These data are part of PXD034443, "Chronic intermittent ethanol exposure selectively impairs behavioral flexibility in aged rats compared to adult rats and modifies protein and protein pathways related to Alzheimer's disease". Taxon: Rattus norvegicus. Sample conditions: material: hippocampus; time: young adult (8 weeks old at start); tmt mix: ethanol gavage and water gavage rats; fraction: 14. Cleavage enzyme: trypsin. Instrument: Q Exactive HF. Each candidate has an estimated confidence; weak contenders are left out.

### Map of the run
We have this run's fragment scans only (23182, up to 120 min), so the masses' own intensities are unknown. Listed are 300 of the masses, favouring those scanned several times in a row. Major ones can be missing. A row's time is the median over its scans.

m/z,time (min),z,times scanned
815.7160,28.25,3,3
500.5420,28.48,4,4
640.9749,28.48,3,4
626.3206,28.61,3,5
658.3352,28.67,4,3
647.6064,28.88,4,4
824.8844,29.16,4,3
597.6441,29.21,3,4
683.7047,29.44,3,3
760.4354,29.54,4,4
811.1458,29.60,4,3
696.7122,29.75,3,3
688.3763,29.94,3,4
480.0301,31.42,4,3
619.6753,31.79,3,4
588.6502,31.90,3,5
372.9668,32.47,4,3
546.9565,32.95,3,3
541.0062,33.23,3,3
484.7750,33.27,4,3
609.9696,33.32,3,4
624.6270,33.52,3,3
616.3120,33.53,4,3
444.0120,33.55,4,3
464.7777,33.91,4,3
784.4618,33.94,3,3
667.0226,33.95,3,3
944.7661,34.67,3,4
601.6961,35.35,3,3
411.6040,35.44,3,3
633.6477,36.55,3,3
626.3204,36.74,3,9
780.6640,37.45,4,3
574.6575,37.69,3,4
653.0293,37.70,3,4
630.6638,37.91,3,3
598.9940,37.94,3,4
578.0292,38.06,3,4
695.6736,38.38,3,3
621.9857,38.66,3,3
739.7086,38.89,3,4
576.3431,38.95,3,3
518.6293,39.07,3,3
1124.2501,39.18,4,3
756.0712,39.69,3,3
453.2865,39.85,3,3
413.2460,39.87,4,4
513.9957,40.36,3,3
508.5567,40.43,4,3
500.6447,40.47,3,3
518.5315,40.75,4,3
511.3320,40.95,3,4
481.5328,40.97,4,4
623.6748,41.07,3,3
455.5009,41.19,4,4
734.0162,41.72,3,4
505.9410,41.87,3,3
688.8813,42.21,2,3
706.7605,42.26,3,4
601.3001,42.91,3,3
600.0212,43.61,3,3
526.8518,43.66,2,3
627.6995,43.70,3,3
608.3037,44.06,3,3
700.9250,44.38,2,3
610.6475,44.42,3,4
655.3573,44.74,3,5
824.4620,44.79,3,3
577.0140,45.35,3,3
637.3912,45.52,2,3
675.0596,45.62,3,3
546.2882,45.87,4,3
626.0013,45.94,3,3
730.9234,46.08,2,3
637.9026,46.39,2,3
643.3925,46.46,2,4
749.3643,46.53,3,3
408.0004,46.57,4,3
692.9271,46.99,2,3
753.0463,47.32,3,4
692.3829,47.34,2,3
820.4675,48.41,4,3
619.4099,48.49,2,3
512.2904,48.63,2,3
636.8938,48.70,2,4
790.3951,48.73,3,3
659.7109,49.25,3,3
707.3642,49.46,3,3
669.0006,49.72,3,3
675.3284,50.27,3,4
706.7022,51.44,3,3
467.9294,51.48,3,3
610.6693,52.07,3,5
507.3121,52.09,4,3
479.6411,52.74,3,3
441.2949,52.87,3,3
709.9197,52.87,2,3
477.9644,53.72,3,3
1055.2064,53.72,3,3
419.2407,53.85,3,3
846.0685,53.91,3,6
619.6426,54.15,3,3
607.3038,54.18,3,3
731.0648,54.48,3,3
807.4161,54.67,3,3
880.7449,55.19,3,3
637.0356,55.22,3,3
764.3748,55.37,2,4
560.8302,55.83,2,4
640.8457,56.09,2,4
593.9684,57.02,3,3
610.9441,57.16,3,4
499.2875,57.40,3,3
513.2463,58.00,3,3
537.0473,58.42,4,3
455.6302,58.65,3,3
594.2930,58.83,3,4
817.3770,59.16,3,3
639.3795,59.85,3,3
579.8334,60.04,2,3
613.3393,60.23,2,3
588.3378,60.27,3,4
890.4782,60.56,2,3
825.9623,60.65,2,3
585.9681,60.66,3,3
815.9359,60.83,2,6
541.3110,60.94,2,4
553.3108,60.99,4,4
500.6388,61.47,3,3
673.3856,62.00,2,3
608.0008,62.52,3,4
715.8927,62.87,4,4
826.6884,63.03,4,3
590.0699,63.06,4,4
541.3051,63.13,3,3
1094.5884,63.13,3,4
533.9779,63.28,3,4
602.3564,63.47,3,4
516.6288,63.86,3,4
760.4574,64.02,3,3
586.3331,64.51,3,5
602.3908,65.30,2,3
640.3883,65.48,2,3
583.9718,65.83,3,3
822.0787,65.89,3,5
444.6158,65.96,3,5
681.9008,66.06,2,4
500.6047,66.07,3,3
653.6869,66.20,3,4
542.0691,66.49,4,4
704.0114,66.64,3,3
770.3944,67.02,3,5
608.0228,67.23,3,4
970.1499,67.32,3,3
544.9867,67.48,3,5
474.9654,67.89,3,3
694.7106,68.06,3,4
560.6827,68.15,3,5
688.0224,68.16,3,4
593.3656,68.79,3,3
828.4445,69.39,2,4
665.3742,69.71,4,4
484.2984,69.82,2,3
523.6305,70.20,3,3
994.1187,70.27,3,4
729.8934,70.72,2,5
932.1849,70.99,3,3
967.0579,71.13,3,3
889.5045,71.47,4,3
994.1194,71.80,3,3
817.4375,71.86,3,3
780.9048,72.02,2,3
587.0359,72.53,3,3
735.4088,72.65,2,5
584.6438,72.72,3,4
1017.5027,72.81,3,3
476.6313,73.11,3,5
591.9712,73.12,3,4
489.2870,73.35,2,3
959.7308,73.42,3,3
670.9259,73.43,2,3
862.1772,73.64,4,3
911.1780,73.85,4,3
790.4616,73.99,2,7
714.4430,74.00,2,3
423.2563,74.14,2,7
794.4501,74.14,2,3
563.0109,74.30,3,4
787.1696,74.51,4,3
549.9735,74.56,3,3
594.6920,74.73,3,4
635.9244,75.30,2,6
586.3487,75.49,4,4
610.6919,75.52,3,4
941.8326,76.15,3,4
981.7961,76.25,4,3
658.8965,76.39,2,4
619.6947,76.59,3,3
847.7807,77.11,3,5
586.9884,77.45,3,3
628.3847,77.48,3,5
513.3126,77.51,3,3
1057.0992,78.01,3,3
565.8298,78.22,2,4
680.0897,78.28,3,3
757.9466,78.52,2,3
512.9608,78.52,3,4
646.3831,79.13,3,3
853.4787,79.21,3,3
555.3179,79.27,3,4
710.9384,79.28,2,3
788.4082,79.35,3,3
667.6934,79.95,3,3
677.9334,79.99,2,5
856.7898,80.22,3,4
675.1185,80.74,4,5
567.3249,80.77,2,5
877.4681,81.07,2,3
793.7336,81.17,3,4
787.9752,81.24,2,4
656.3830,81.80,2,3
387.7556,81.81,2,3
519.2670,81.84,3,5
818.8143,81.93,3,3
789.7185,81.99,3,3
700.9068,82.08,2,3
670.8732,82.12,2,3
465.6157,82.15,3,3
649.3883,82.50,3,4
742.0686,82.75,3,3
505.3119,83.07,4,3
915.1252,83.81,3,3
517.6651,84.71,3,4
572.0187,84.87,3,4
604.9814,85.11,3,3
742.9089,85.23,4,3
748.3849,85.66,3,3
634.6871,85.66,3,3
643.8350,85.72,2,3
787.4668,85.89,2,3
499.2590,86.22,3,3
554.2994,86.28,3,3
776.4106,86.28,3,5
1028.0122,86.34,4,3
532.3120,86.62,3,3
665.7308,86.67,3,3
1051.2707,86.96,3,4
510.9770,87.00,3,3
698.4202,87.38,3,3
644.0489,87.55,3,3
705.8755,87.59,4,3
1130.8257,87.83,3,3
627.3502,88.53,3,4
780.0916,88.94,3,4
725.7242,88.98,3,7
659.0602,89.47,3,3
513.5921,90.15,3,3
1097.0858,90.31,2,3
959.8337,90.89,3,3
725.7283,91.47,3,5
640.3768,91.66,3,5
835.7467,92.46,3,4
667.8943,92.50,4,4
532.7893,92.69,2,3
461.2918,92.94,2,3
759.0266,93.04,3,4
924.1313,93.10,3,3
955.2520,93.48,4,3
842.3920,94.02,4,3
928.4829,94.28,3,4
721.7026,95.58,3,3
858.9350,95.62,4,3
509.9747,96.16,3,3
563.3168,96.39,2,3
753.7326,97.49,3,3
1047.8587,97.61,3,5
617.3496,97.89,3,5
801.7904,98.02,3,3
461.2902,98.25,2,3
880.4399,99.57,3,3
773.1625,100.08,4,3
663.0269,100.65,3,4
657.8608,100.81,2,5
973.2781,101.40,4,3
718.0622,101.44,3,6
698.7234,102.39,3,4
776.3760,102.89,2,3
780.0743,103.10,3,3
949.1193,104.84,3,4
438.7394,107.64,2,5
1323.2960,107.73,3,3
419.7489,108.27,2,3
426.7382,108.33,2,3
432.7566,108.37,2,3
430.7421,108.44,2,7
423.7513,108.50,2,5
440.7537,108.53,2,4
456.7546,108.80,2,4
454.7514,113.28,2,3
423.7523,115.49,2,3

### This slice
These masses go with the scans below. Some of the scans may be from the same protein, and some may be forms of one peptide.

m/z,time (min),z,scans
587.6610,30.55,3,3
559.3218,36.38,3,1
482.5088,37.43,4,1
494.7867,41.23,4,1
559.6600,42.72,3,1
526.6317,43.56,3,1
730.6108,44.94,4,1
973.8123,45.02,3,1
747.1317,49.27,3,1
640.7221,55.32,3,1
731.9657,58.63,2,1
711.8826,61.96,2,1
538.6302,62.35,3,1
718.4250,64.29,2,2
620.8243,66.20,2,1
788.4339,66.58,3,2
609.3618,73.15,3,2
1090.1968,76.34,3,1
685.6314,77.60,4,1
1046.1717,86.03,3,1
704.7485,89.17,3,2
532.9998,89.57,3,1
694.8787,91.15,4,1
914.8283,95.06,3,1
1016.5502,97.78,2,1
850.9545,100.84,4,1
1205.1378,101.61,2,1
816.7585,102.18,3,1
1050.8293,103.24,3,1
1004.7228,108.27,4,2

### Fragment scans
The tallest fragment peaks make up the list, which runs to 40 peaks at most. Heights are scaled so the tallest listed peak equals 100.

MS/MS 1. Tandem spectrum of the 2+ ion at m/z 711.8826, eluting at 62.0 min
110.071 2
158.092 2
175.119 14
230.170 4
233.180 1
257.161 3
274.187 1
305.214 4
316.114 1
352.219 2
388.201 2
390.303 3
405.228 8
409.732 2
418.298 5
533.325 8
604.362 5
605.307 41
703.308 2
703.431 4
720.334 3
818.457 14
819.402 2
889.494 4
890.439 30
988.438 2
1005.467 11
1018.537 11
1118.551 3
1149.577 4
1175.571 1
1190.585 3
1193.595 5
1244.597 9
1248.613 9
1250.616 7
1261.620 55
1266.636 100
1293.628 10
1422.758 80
Best candidate: (+304.21)-IDAVDAEMVR (near certain)
Peak assignments:
y1	175.12
y2	274.19
y3	405.23
y5	605.31
y6	720.33
y7	819.40
y8	890.44
y9	1005.47
b1	418.30
b2	533.33
b3	604.36
b4	703.43
b5	818.46
b6	889.49
b7	1018.54
b8	1149.58
y1-NH3	158.09
y2-NH3	257.16
y3-NH3	388.20
y6-NH3	703.31
y9-NH3	988.44
a1	390.30
prec	1422.76
internal DAE	316.11
intact tag	305.21

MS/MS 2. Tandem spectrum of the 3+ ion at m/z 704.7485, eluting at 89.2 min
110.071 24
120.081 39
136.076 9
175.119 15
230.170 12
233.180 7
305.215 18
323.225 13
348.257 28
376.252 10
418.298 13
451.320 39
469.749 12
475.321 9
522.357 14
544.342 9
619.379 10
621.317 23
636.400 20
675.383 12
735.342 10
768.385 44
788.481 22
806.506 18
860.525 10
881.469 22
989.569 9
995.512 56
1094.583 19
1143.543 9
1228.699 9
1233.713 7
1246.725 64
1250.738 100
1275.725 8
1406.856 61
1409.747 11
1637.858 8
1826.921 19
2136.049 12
Best candidate: (+304.21)-SNDFIGGVVLGINAK(+304.21) (near certain)
Peak assignments:
y1	451.32
y2	522.36
y3	636.40
y5	806.51
b3	621.32
b4	768.39
b5	881.47
b7	995.51
b8	1094.58
y3-NH3	619.38
F immonium	120.08
intact tag	305.22

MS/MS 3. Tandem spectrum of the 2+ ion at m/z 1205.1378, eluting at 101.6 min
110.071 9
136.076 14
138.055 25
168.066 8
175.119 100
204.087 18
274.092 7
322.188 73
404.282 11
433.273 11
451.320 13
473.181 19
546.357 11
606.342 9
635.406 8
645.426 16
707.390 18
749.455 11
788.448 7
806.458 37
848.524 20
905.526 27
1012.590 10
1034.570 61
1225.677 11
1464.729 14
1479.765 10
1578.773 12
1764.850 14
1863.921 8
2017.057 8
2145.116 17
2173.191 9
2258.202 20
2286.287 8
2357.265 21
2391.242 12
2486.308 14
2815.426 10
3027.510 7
Best candidate: (+304.21)-QIVWNGPVGVFEWEAFAR (very likely)
Peak assignments:
y1	175.12
y13	1464.73
y14	1578.77
y15	1764.85
y16	1863.92
b1	433.27
b2	546.36
b3	645.43
b15	2017.06

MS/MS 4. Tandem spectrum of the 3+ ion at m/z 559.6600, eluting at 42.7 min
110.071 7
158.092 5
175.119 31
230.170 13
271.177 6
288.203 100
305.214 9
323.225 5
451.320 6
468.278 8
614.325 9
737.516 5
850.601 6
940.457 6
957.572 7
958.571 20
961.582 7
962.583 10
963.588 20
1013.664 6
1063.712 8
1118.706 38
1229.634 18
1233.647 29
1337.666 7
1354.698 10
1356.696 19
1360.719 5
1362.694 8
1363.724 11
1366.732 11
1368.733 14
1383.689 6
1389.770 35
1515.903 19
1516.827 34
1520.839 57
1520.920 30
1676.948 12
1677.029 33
Best candidate: (+304.21)-K(+304.21)IYC(+57.02)TDLR (near certain)
Peak assignments:
y1	175.12
y2	288.20
y7	940.46
b1	737.52
b2	850.60
b3	1013.66
b6	1389.77
y1-NH3	158.09
y2-NH3	271.18
intact tag	305.21

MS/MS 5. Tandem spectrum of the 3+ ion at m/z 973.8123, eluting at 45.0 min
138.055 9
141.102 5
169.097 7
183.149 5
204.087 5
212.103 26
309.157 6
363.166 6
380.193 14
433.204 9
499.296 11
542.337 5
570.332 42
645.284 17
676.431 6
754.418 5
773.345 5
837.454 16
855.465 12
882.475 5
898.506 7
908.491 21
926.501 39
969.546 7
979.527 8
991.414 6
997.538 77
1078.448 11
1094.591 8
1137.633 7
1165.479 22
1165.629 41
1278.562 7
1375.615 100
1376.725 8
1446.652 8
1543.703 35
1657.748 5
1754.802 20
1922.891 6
Best candidate: (+304.21)-GHAPSTAAPAPNPAPLSSSMQPDEER (near certain)
Peak assignments:
y3	433.20
y5	645.28
y6	773.35
y8	991.41
y9	1078.45
y10	1165.48
y11	1278.56
y12	1375.62
y13	1446.65
y14	1543.70
y15	1657.75
y16	1754.80
y18	1922.89
b2	499.30
b3	570.33
b5	754.42
b6	855.47
b7	926.50
b8	997.54
b9	1094.59
b10	1165.63
b12	1376.73
b6-H2O	837.45
b7-H2O	908.49
b8-H2O	979.53
a3	542.34
a7	898.51
a8	969.55
a10	1137.63
internal AP-CO	141.10
internal AP	169.10
internal PN	212.10
internal PNP	309.16
internal PAPN	380.19

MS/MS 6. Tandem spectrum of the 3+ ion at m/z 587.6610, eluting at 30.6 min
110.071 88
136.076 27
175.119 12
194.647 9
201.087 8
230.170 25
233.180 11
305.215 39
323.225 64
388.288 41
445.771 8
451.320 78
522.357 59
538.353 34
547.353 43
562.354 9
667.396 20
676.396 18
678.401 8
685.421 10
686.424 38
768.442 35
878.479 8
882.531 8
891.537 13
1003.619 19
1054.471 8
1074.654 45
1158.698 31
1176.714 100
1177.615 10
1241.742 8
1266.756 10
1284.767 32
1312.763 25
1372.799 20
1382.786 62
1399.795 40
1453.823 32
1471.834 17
Best candidate: unknown

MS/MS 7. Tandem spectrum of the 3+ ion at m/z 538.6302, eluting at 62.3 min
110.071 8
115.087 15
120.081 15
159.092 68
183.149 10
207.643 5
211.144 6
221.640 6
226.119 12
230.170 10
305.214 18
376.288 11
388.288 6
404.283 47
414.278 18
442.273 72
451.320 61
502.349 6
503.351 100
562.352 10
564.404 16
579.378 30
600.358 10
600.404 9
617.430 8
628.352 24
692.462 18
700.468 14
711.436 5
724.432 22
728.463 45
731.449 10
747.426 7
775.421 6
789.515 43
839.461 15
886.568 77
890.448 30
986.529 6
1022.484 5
Best candidate: (+304.21)-HWFDC(+57.02)LK(+304.21) (near certain)
Peak assignments:
y1	451.32
y2	564.40
y3	724.43
y4	839.46
y5	986.53
b1	442.27
b1^2	221.64
b2	628.35
b3	775.42
b4	890.45
a1	414.28
a2	600.36
a3	747.43
H immonium	110.07
F immonium	120.08
W immonium	159.09
intact tag	305.21
Looks chimeric with: (+304.21)-VVPQPPLQK(+304.21), 3+, precursor 538.68. Ions: b2 503.35, y2 579.38, b3 600.40, y3 692.46, b4 728.46, y4 789.52, y5 886.57

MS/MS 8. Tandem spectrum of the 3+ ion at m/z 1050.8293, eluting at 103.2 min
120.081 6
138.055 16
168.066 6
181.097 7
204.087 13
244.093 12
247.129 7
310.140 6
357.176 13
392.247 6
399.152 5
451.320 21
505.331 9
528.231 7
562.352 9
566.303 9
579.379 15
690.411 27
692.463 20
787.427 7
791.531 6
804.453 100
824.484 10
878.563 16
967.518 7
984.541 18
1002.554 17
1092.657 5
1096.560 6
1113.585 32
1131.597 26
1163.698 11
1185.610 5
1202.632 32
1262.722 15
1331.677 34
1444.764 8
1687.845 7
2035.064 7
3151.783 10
Best candidate: (+304.21)-SLGQNPTEAELQDMINEVDADGNGTID (very likely)
Peak assignments:
y2	247.13
b1	392.25
b2	505.33
b3	562.35
b4	690.41
b5	804.45
b7	1002.55
b8	1131.60
b9	1202.63
b10	1331.68
b11	1444.76
b13	1687.85
b5-NH3	787.43
b7-H2O	984.54
b8-H2O	1113.59
b9-NH3	1185.61
internal QD	244.09
internal LQD	357.18
internal PTEAE	528.23

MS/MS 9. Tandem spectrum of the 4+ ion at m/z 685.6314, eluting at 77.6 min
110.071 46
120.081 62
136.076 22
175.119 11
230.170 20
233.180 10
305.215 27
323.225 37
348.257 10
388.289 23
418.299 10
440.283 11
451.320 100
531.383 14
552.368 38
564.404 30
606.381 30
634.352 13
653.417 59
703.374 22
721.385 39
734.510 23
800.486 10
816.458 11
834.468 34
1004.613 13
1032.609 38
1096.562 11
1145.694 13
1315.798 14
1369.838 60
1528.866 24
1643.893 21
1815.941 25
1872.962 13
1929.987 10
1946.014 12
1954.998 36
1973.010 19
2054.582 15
Best candidate: (+304.21)-E(-18.01)AFSLFDK(+304.21)DGDGTITTK(+304.21) (likely) / (+304.21)-EAFS(-18.01)LFDK(+304.21)DGDGTITTK(+304.21) (long shot)
Same sequence; the site is what is uncertain.
Peak assignments for the leading candidate:
y1	451.32
y2	552.37
y3	653.42
b3	634.35
b4	721.39
b5	834.47
b7	1096.56
b8	1528.87
b9	1643.89
b11	1815.94
b12	1872.96
b4-H2O	703.37
b5-H2O	816.46
F immonium	120.08
intact tag	305.22

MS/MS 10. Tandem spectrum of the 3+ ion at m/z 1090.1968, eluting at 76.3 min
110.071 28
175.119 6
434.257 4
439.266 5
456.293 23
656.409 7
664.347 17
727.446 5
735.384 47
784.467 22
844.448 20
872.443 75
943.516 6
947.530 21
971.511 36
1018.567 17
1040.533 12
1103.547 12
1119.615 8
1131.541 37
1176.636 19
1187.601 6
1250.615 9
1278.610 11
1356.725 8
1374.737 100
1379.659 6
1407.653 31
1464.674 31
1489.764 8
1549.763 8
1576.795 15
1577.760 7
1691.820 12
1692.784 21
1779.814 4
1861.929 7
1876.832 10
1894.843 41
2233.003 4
Best candidate: (+304.21)-ETEAHVC(+57.02)FEGLDSDPTGTAYGASIPLAR (near certain)
Peak assignments:
y1	175.12
y4	456.29
y6	656.41
y7	727.45
y8	784.47
y9	947.53
y10	1018.57
y11	1119.62
y12	1176.64
y14	1374.74
y15	1489.76
y16	1576.80
y17	1691.82
y19	1861.93
b1	434.26
b3	664.35
b4	735.38
b5	872.44
b6	971.51
b7	1131.54
b8	1278.61
b9	1407.65
b10	1464.67
b11	1577.76
b12	1692.78
b13	1779.81
b14	1894.84
y4-NH3	439.27
y14-H2O	1356.73
b14-H2O	1876.83
b18-H2O	2233.00
a5	844.45
a6	943.52
a7	1103.55
a8	1250.62
a9	1379.66
a11	1549.76
H immonium	110.07

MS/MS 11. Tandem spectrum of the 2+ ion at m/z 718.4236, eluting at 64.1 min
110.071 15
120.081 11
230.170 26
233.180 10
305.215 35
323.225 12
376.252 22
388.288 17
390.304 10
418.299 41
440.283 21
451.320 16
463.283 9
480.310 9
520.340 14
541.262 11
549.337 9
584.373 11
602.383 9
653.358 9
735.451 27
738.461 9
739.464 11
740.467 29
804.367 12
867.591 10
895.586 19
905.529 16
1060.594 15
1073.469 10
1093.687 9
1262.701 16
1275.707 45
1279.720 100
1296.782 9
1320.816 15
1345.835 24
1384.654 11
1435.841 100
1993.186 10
Best candidate: unassigned

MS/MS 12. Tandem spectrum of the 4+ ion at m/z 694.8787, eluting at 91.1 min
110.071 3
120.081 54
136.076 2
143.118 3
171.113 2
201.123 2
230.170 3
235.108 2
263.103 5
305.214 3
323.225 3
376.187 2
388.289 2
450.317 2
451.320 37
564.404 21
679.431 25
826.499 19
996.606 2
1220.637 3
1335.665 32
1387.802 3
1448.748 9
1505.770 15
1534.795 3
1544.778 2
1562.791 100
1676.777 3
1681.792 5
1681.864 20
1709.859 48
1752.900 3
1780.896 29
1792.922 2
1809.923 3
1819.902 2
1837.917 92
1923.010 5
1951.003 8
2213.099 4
Best candidate: (+304.21)-ATSRPGC(+57.02)SVDLGGFAGLFDLK(+304.21) (near certain)
Peak assignments:
y1	451.32
y2	564.40
y3	679.43
y4	826.50
y6	996.61
b9	1220.64
b10	1335.67
b11	1448.75
b12	1505.77
b13	1562.79
b14	1709.86
b15	1780.90
b16	1837.92
b17	1951.00
b19	2213.10
b13-H2O	1544.78
b16-H2O	1819.90
a13	1534.80
a14	1681.86
a15	1752.90
a16	1809.92
a17	1923.01
internal LG-CO	143.12
internal LG	171.11
internal FD-CO	235.11
internal FD	263.10
internal LFD	376.19
F immonium	120.08
intact tag	305.21

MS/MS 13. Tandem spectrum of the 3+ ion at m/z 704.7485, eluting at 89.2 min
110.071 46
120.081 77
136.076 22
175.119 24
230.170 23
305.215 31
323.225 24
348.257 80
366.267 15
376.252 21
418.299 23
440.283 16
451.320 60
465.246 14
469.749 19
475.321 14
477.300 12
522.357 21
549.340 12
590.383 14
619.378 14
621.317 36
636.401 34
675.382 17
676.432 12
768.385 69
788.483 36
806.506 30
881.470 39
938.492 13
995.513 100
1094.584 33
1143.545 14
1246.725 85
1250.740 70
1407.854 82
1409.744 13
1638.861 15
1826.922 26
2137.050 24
Same precursor as scan 2 and at about the same time. Shared peaks include that scan's b4, b5, b7, b8, y1, y2, y3 and y5.
Best candidate: (+304.21)-SNDFIGGVVLGINAK(+304.21) (near certain)
Peak assignments:
y1	451.32
y2	522.36
y3	636.40
y5	806.51
b3	621.32
b4	768.39
b5	881.47
b6	938.49
b7	995.51
b8	1094.58
y3-NH3	619.38
F immonium	120.08
intact tag	305.22

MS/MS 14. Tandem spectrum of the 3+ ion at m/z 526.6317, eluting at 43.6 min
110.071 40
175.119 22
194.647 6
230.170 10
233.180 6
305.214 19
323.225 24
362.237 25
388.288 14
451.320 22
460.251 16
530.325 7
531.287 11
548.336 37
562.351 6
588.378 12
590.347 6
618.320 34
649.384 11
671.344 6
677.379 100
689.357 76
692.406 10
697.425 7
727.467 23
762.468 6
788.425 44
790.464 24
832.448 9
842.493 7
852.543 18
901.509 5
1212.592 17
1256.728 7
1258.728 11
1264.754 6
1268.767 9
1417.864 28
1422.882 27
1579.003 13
Best candidate: DK(+304.21)ELVASAGLDR (near certain)
Peak assignments:
y1	175.12
y4	460.25
y5	531.29
y6	618.32
y7	689.36
y8	788.43
y9	901.51
b2	548.34
b3	677.38
b4	790.46
y7-H2O	671.34
b2-H2O	530.33
a3	649.38
a4	762.47
internal K(+304.21)E	562.35
intact tag	305.21

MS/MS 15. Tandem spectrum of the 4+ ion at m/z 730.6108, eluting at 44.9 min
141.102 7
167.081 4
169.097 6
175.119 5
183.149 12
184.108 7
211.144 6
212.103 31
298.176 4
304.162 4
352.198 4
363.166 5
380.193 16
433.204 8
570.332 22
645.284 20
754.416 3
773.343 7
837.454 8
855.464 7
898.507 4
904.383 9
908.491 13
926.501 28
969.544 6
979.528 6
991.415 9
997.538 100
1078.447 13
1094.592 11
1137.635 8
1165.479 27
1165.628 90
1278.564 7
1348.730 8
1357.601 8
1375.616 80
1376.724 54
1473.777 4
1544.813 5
Same neutral mass as scan 5, at another charge and at about the same time. Recurring here: scan 5's y3, y5, y6, y8, y9, y10, y11 and y12.
Best candidate: (+304.21)-GHAPSTAAPAPNPAPLSSSMQPDEER (near certain)
Peak assignments:
y1	175.12
y2	304.16
y3	433.20
y5	645.28
y6	773.34
y7	904.38
y8	991.42
y9	1078.45
y10	1165.48
y11	1278.56
y12	1375.62
b3	570.33
b5	754.42
b6	855.46
b7	926.50
b8	997.54
b9	1094.59
b10	1165.63
b12	1376.72
b13	1473.78
b14	1544.81
y12-H2O	1357.60
b6-H2O	837.45
b7-H2O	908.49
b8-H2O	979.53
a7	898.51
a8	969.54
a10	1137.64
a12	1348.73
internal AP-CO	141.10
internal AP	169.10
internal PL-CO	183.15
internal PN-CO	184.11
internal PL	211.14
internal PN	212.10
internal PLS	298.18
internal PAPN	380.19

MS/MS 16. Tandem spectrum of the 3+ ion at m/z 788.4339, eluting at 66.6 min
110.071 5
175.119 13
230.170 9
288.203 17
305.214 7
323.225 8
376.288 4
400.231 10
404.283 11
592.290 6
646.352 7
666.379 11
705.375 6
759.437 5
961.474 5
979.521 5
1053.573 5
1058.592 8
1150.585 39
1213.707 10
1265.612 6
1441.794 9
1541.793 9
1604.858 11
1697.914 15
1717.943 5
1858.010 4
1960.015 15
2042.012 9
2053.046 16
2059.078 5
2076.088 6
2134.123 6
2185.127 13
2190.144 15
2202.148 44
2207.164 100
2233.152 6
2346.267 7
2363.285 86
Best candidate: (+304.21)-VFDK(+304.21)DGNGYISAAELR (near certain)
Peak assignments:
y1	175.12
y2	288.20
y6	646.35
y7	759.44
y9	979.52
y11	1150.59
y12	1265.61
y13	1697.91
y15	1960.02
b1	404.28
b3	666.38
b5	1213.71
b8	1441.79
b9	1604.86
b10	1717.94
b14	2076.09
b12-H2O	1858.01
b14-NH3	2059.08
a1	376.29
prec	2363.29
intact tag	305.21

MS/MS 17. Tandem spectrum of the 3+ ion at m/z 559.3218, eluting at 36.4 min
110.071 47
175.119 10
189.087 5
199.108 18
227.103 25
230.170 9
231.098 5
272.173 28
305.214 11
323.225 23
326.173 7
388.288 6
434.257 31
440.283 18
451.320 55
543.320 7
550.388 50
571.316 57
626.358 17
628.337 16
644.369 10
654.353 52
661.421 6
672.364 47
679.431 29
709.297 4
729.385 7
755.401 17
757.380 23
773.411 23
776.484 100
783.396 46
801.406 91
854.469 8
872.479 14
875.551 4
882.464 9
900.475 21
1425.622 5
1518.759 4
Best candidate: (+304.21)-EHTEVPEVK(+304.21) (near certain)
Peak assignments:
y1	451.32
y2	550.39
y3	679.43
y4	776.48
y5	875.55
b1	434.26
b2	571.32
b3	672.36
b4	801.41
b5	900.48
y3-H2O	661.42
b3-H2O	654.35
b4-H2O	783.40
b5-H2O	882.46
a2	543.32
a3	644.37
a4	773.41
a5	872.48
internal PE-CO	199.11
internal PE	227.10
internal TE	231.10
internal EVP	326.17
H immonium	110.07
intact tag	305.21

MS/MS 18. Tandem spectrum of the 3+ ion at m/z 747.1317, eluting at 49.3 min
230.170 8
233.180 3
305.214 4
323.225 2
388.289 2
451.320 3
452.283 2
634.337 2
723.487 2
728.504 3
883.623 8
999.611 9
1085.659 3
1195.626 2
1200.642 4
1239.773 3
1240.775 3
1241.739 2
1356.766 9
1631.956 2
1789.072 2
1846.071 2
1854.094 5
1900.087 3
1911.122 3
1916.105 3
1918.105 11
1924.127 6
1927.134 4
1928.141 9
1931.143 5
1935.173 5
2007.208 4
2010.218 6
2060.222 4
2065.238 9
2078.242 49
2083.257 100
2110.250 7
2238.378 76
Best candidate: (+304.21)-FK(+304.21)DLEDK(+304.21)K(+304.21) (very likely)
Peak assignments:
y1	451.32
y2	883.62
y5	1240.78
b1	452.28
b3	999.61
b5	1241.74
b6	1356.77
b7	1789.07
intact tag	305.21

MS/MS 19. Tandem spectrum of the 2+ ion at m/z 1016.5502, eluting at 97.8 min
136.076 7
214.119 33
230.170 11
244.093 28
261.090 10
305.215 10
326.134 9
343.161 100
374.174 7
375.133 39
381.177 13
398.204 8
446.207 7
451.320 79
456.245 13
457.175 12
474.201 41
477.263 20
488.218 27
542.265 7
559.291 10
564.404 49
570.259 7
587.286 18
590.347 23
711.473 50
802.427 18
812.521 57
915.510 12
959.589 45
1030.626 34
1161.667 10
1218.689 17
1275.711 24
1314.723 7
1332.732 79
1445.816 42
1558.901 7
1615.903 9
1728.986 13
Best candidate: VNEMIIGGGMAFTFLK(+304.21) (near certain)
Peak assignments:
y1	451.32
y2	564.40
y3	711.47
y4	812.52
y5	959.59
y6	1030.63
y7	1161.67
y8	1218.69
y9	1275.71
y10	1332.73
y11	1445.82
y12	1558.90
b2	214.12
b3	343.16
b4	474.20
b5	587.29
y10-H2O	1314.72
b3-NH3	326.13
b4-NH3	457.18
b5-NH3	570.26
a4	446.21
a5	559.29
internal NE	244.09
internal EM	261.09
internal EMI	374.17
internal NEM	375.13
internal NEMI	488.22
intact tag	305.22

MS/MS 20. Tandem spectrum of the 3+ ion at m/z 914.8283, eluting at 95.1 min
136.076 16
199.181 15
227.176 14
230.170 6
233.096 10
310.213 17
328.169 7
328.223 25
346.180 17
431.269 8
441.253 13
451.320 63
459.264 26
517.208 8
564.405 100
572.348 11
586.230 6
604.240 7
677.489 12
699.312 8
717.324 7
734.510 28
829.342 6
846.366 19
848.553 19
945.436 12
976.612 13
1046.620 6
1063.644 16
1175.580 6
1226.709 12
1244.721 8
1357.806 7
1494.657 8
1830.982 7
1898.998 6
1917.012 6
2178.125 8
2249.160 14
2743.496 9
Best candidate: IITMLPSSMNSIEVYSGANGILK(+304.21) (near certain)
Peak assignments:
y1	451.32
y2	564.41
y3	677.49
y4	734.51
y5	848.55
y7	976.61
y8	1063.64
y9	1226.71
b2	227.18
b3	328.22
b4	459.26
b5	572.35
b11	1175.58
y8-NH3	1046.62
b3-H2O	310.21
b4-H2O	441.25
a2	199.18
a4	431.27
internal TM	233.10
internal ITM-H2O	328.17
internal ITM	346.18
internal PSSMN	517.21
internal PSSMNS	604.24
Y immonium	136.08

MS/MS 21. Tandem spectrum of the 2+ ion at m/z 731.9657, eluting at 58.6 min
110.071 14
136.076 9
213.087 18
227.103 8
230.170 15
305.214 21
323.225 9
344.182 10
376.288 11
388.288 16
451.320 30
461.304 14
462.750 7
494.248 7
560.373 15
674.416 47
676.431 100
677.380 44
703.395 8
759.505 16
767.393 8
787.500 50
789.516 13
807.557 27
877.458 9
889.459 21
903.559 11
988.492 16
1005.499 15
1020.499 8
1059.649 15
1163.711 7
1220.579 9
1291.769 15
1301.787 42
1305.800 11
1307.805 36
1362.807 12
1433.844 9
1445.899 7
Best candidate: (+304.21)-VGVNLPQK(+304.21) (near certain)
Peak assignments:
y1	451.32
y3	676.43
y4	789.52
y5	903.56
y7	1059.65
b2	461.30
b3	560.37
b4	674.42
b5	787.50
a1	376.29
a5	759.51
intact tag	305.21

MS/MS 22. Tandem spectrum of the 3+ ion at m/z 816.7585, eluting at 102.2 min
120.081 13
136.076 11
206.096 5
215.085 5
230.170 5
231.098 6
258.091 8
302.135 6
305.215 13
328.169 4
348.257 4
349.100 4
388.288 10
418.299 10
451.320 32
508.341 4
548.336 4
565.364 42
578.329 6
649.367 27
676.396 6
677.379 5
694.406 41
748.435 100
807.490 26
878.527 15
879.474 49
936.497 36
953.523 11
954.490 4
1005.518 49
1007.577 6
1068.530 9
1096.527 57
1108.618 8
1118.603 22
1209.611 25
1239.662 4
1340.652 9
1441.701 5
Best candidate: (+304.21)-IC(+57.02)AVMGC(+57.02)IMTEALENK(+304.21) (near certain)
Peak assignments:
y1	451.32
y2	565.36
y3	694.41
y4	807.49
y5	878.53
y6	1007.58
y7	1108.62
y8	1239.66
b1	418.30
b2	578.33
b3	649.37
b4	748.44
b5	879.47
b6	936.50
b7	1096.53
b8	1209.61
b9	1340.65
b10	1441.70
y2-NH3	548.34
y3-H2O	676.40
y3-NH3	677.38
a7	1068.53
internal TE	231.10
internal TEA	302.14
internal MGC(+57.02)	349.10
intact tag	305.22

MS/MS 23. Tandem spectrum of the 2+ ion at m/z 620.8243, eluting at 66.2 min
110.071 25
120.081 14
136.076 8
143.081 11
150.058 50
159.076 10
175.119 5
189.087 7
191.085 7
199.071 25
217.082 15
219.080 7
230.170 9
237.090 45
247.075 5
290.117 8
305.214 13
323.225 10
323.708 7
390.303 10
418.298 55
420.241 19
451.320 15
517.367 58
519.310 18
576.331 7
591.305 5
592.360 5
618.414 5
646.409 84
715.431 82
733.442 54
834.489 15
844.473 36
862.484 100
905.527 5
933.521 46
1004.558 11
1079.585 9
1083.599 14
Best candidate: (+304.21)-IVESEAASM (near certain)
Peak assignments:
y1	150.06
y2	237.09
b1	418.30
b2	517.37
b3	646.41
b4	733.44
b5	862.48
b6	933.52
b7	1004.56
y2-H2O	219.08
y3-H2O	290.12
b4-H2O	715.43
b5-H2O	844.47
a1	390.30
a3	618.41
a5	834.49
a6	905.53
internal AA	143.08
internal AS	159.08
internal ES-CO	189.09
internal ES-H2O	199.07
internal ES	217.08
intact tag	305.21

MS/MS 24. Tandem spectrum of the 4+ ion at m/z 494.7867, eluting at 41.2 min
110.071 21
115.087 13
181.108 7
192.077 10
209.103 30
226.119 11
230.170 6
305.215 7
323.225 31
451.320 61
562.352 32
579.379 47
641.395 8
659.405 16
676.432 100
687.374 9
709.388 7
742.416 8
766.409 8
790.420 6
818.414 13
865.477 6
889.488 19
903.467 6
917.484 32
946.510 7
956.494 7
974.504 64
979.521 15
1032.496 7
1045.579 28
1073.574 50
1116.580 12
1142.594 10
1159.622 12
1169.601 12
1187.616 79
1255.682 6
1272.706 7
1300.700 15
Compared with scan 21, the neutral mass is about 513.20 Da heavier. Recurring here: that scan's y1 and y3. Moved by the same mass: scan 21's b2 to 974.50 (b7 here), b3 to 1073.57 (b8 here), b4 to 1187.62 (b9 here), b5 to 1300.70 (b10 here).
Best candidate: (+304.21)-AHSSMVGVNLPQK(+304.21) (near certain)
Peak assignments:
y1	451.32
y2	579.38
y3	676.43
b4	687.37
b5	818.41
b6	917.48
b7	974.50
b8	1073.57
b9	1187.62
b10	1300.70
y2-NH3	562.35
y3-NH3	659.41
b7-H2O	956.49
b9-H2O	1169.60
a5	790.42
a6	889.49
a7	946.51
a8	1045.58
a9	1159.62
a10	1272.71
internal PQ	226.12
H immonium	110.07
intact tag	305.22

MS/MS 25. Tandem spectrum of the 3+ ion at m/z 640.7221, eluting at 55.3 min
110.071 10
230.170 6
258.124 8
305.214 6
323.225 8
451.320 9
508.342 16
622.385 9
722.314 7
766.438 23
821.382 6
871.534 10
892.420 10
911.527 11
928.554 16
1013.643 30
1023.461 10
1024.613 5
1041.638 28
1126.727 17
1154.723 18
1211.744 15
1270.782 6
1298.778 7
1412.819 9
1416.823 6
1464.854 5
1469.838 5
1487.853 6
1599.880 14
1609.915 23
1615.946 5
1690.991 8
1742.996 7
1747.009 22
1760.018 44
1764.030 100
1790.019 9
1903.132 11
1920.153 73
Best candidate: (+304.21)-RLPAEGLLGSNGK(+304.21) (near certain)
Peak assignments:
y1	451.32
y2	508.34
y3	622.39
y5	766.44
b5	871.53
b6	928.55
b7	1041.64
b8	1154.72
b9	1211.74
b10	1298.78
b11	1412.82
b12	1469.84
b6-NH3	911.53
b7-NH3	1024.61
a7	1013.64
a8	1126.73
a10	1270.78
prec	1920.15
intact tag	305.21

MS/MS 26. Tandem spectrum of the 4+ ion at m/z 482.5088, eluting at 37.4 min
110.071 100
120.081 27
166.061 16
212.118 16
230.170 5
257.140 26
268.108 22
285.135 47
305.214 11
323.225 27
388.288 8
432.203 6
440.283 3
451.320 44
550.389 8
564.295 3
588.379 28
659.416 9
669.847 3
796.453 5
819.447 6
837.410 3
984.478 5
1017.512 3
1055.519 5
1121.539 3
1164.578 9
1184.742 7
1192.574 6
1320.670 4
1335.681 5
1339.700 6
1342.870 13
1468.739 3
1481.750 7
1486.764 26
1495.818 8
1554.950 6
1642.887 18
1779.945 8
Best candidate: (+304.21)-FHFGDSLC(+57.02)AHK(+304.21) (near certain)
Peak assignments:
y1	451.32
y2	588.38
y3	659.42
y4	819.45
y9^2	669.85
y9-H2O	1320.67
H immonium	110.07
F immonium	120.08
intact tag	305.21

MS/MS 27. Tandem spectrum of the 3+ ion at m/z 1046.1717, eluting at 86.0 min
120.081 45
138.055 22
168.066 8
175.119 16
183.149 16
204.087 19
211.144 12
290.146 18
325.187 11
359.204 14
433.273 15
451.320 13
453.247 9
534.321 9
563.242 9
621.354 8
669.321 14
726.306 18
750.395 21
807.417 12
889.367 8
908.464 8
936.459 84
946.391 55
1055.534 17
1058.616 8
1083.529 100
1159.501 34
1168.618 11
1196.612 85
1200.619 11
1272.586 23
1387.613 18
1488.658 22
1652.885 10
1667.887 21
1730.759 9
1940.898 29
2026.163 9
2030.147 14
Best candidate: (+304.21)-QTSEGEFIPLNQTDINVGYYTGDDR (near certain)
Peak assignments:
y1	175.12
y2	290.15
y5	563.24
y6	726.31
y7	889.37
y8	946.39
y10	1159.50
y11	1272.59
y12	1387.61
y13	1488.66
y15	1730.76
y17	1940.90
b1	433.27
b2	534.32
b3	621.35
b4	750.40
b5	807.42
b6	936.46
b7	1083.53
b8	1196.61
a6	908.46
a7	1055.53
a8	1168.62
internal IP-CO	183.15
internal IP	211.14
internal PLN	325.19
internal PLNQ	453.25
internal PLNQTD	669.32
F immonium	120.08

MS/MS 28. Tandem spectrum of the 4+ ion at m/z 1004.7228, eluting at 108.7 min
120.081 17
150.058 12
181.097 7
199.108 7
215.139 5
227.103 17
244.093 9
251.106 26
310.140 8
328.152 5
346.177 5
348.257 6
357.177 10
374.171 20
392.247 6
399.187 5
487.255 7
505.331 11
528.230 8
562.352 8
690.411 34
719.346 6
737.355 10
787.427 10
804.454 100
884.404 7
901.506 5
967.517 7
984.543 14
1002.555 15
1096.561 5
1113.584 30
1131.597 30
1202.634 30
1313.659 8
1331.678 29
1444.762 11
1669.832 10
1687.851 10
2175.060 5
Against scan 8, the neutral mass is about 865.40 Da heavier. The peaks in common include scan 8's b4, b5, b7, b8, b9, b10, b11 and b13.
Best candidate: (+304.21)-SLGQNPTEAELQDMINEVDADGNGTIDFPEFLTM (very likely)
Peak assignments:
y1	150.06
y2	251.11
y6	737.36
b1	392.25
b2	505.33
b3	562.35
b4	690.41
b5	804.45
b6	901.51
b7	1002.56
b8	1131.60
b9	1202.63
b10	1331.68
b11	1444.76
b13	1687.85
b17	2175.06
y3-H2O	346.18
y6-H2O	719.35
b5-NH3	787.43
b7-H2O	984.54
b8-H2O	1113.58
b10-H2O	1313.66
b13-H2O	1669.83
internal PT-H2O	181.10
internal PT	199.11
internal TI	215.14
internal PE	227.10
internal QD	244.09
internal PTE-H2O	310.14
internal PTE	328.15
internal LQD	357.18
internal FPE	374.17
internal PTEA	399.19
internal PEFL	487.26
internal PTEAE	528.23
F immonium	120.08

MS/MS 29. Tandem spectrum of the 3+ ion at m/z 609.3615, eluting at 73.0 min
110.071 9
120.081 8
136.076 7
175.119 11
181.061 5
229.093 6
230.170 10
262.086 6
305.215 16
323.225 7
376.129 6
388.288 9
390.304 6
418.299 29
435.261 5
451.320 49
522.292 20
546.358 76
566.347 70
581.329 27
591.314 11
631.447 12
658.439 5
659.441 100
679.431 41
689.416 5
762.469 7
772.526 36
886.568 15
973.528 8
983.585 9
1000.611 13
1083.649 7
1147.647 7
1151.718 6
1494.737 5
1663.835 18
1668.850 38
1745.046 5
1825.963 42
Best candidate: (+304.21)-IQLINNM(+15.99)LDK(+304.21) (near certain)
Peak assignments:
y1	451.32
y2	566.35
y3	679.43
b1	418.30
b2	546.36
b3	659.44
b4	772.53
b5	886.57
b6	1000.61
b7	1147.65
y4-CH4SO	762.47
b6-NH3	983.59
b7-CH4SO	1083.65
a1	390.30
a3	631.45
internal NN	229.09
internal NM(+15.99)	262.09
internal NNM(+15.99)	376.13
intact tag	305.22

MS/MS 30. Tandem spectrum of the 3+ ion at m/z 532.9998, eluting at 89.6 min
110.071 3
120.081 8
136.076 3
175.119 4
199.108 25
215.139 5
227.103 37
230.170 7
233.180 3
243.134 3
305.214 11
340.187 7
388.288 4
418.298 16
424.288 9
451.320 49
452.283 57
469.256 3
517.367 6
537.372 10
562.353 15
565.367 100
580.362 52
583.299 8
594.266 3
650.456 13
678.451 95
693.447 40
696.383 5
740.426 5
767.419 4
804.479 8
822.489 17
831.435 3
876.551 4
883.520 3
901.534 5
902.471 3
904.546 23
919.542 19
Best candidate: (+304.21)-FLLPELEK(+304.21) (near certain)
Peak assignments:
y1	451.32
y2	580.36
y3	693.45
y4	822.49
y5	919.54
b1	452.28
b2	565.37
b3	678.45
b5	904.55
y2-H2O	562.35
y4-H2O	804.48
y5-H2O	901.53
a1	424.29
a2	537.37
a3	650.46
a5	876.55
internal PE-CO	199.11
internal EL-CO	215.14
internal PE	227.10
internal EL	243.13
internal LPE	340.19
F immonium	120.08
intact tag	305.21

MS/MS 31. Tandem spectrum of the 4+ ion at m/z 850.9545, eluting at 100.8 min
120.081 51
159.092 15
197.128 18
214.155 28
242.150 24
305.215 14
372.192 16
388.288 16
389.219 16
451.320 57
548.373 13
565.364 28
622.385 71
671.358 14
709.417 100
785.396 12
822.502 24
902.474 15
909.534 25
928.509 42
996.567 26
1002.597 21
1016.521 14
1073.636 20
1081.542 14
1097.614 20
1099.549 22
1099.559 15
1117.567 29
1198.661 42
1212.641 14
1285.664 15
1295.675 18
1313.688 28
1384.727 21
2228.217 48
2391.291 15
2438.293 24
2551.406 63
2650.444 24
Best candidate: QIFLWDVNTLTALTASNNTVTTSSLSGNK(+304.21) (near certain)
Peak assignments:
y1	451.32
y2	565.36
y3	622.39
y4	709.42
y5	822.50
y6	909.53
y7	996.57
y8	1097.61
y9	1198.66
b2	242.15
b3	389.22
b7	902.47
b8	1016.52
b9	1117.57
b3-NH3	372.19
b5-NH3	671.36
b6-H2O	785.40
b9-H2O	1099.56
b10-H2O	1212.64
b11-H2O	1313.69
b12-H2O	1384.73
a2	214.16
F immonium	120.08
W immonium	159.09
intact tag	305.22

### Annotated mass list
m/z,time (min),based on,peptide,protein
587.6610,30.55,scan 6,unlabelled,-
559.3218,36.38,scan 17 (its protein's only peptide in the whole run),(+304.21)-EHTEVPEVK(+304.21),Mtmr3 (rests on one peptide)
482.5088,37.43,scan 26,(+304.21)-FHFGDSLC(+57.02)AHK(+304.21),Pmpcb
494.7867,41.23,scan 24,(+304.21)-AHSSMVGVNLPQK(+304.21),Pgk1
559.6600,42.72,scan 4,(+304.21)-K(+304.21)IYC(+57.02)TDLR,Wdr48
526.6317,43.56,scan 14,DK(+304.21)ELVASAGLDR,Wdr48
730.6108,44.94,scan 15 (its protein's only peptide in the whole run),(+304.21)-GHAPSTAAPAPNPAPLSSSMQPDEER,Tmem163 (rests on one peptide)
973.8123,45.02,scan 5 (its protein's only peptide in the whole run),(+304.21)-GHAPSTAAPAPNPAPLSSSMQPDEER,Tmem163 (rests on one peptide)
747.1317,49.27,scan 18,(+304.21)-FK(+304.21)DLEDK(+304.21)K(+304.21),Usp14
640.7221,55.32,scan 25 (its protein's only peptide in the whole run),(+304.21)-RLPAEGLLGSNGK(+304.21),Sh2d5 (rests on one peptide)
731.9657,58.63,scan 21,(+304.21)-VGVNLPQK(+304.21),Pgk1
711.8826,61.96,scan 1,(+304.21)-IDAVDAEMVR,Pmpcb
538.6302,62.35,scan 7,(+304.21)-HWFDC(+57.02)LK(+304.21),Doc2b
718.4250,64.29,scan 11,unlabelled,-
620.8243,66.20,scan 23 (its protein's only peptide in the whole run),(+304.21)-IVESEAASM,Psmd10 (rests on one peptide)
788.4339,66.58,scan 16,(+304.21)-VFDK(+304.21)DGNGYISAAELR,Calm1
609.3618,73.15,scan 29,(+304.21)-IQLINNM(+15.99)LDK(+304.21),Pgk1
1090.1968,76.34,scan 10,(+304.21)-ETEAHVC(+57.02)FEGLDSDPTGTAYGASIPLAR,Suox
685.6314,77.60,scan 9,(+304.21)-E(-18.01)AFSLFDK(+304.21)DGDGTITTK(+304.21) (site uncertain),Calm1
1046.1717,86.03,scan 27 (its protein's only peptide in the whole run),(+304.21)-QTSEGEFIPLNQTDINVGYYTGDDR,G protein-activated inward rectifier potassium channel 2 (A1Z0K7) (rests on one peptide)
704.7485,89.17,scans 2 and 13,(+304.21)-SNDFIGGVVLGINAK(+304.21),Doc2b
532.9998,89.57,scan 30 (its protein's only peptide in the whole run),(+304.21)-FLLPELEK(+304.21),Fgd4 (rests on one peptide)
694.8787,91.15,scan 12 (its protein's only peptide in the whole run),(+304.21)-ATSRPGC(+57.02)SVDLGGFAGLFDLK(+304.21),Gart (rests on one peptide)
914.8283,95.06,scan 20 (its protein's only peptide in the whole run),IITMLPSSMNSIEVYSGANGILK(+304.21),Hibadh (rests on one peptide)
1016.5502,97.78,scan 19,VNEMIIGGGMAFTFLK(+304.21),Pgk1
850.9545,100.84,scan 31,QIFLWDVNTLTALTASNNTVTTSSLSGNK(+304.21),Wdr48
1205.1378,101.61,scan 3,(+304.21)-QIVWNGPVGVFEWEAFAR,Pgk1
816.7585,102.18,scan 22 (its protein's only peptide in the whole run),(+304.21)-IC(+57.02)AVMGC(+57.02)IMTEALENK(+304.21),Bltp1 (rests on one peptide)
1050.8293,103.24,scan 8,(+304.21)-SLGQNPTEAELQDMINEVDADGNGTID,Calm1
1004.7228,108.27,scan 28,(+304.21)-SLGQNPTEAELQDMINEVDADGNGTIDFPEFLTM,Calm1

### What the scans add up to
- Scans 1 and 26: 2 peptides of Mitochondrial-processing peptidase subunit beta (Pmpcb, Q03346). These scans cover residues 258-268 and 442-451 of its 489 residues.
- Scans 2, 7 and 13: 2 peptides of Double C2-like domain-containing protein beta (Doc2b, P70610). These scans cover residues 363-377 and 383-389 of its 412 residues.
- Scans 3, 19, 21, 24 and 29: 5 peptides of Phosphoglycerate kinase 1 (Pgk1, P16617). These scans cover residues 172-184, 221-246 and 333-350 of its 417 residues.
- Scans 4, 14 and 31: 3 peptides of WD repeat-containing protein 48 (Wdr48, A6I3Y0). These scans cover residues 128-168 and 275-282 of its 712 residues.
- Scans 8, 9, 16 and 28: 4 peptides of Calmodulin-1 (Calm1, P0DP29). These scans cover residues 15-31, 39-72 and 92-107 of its 149 residues.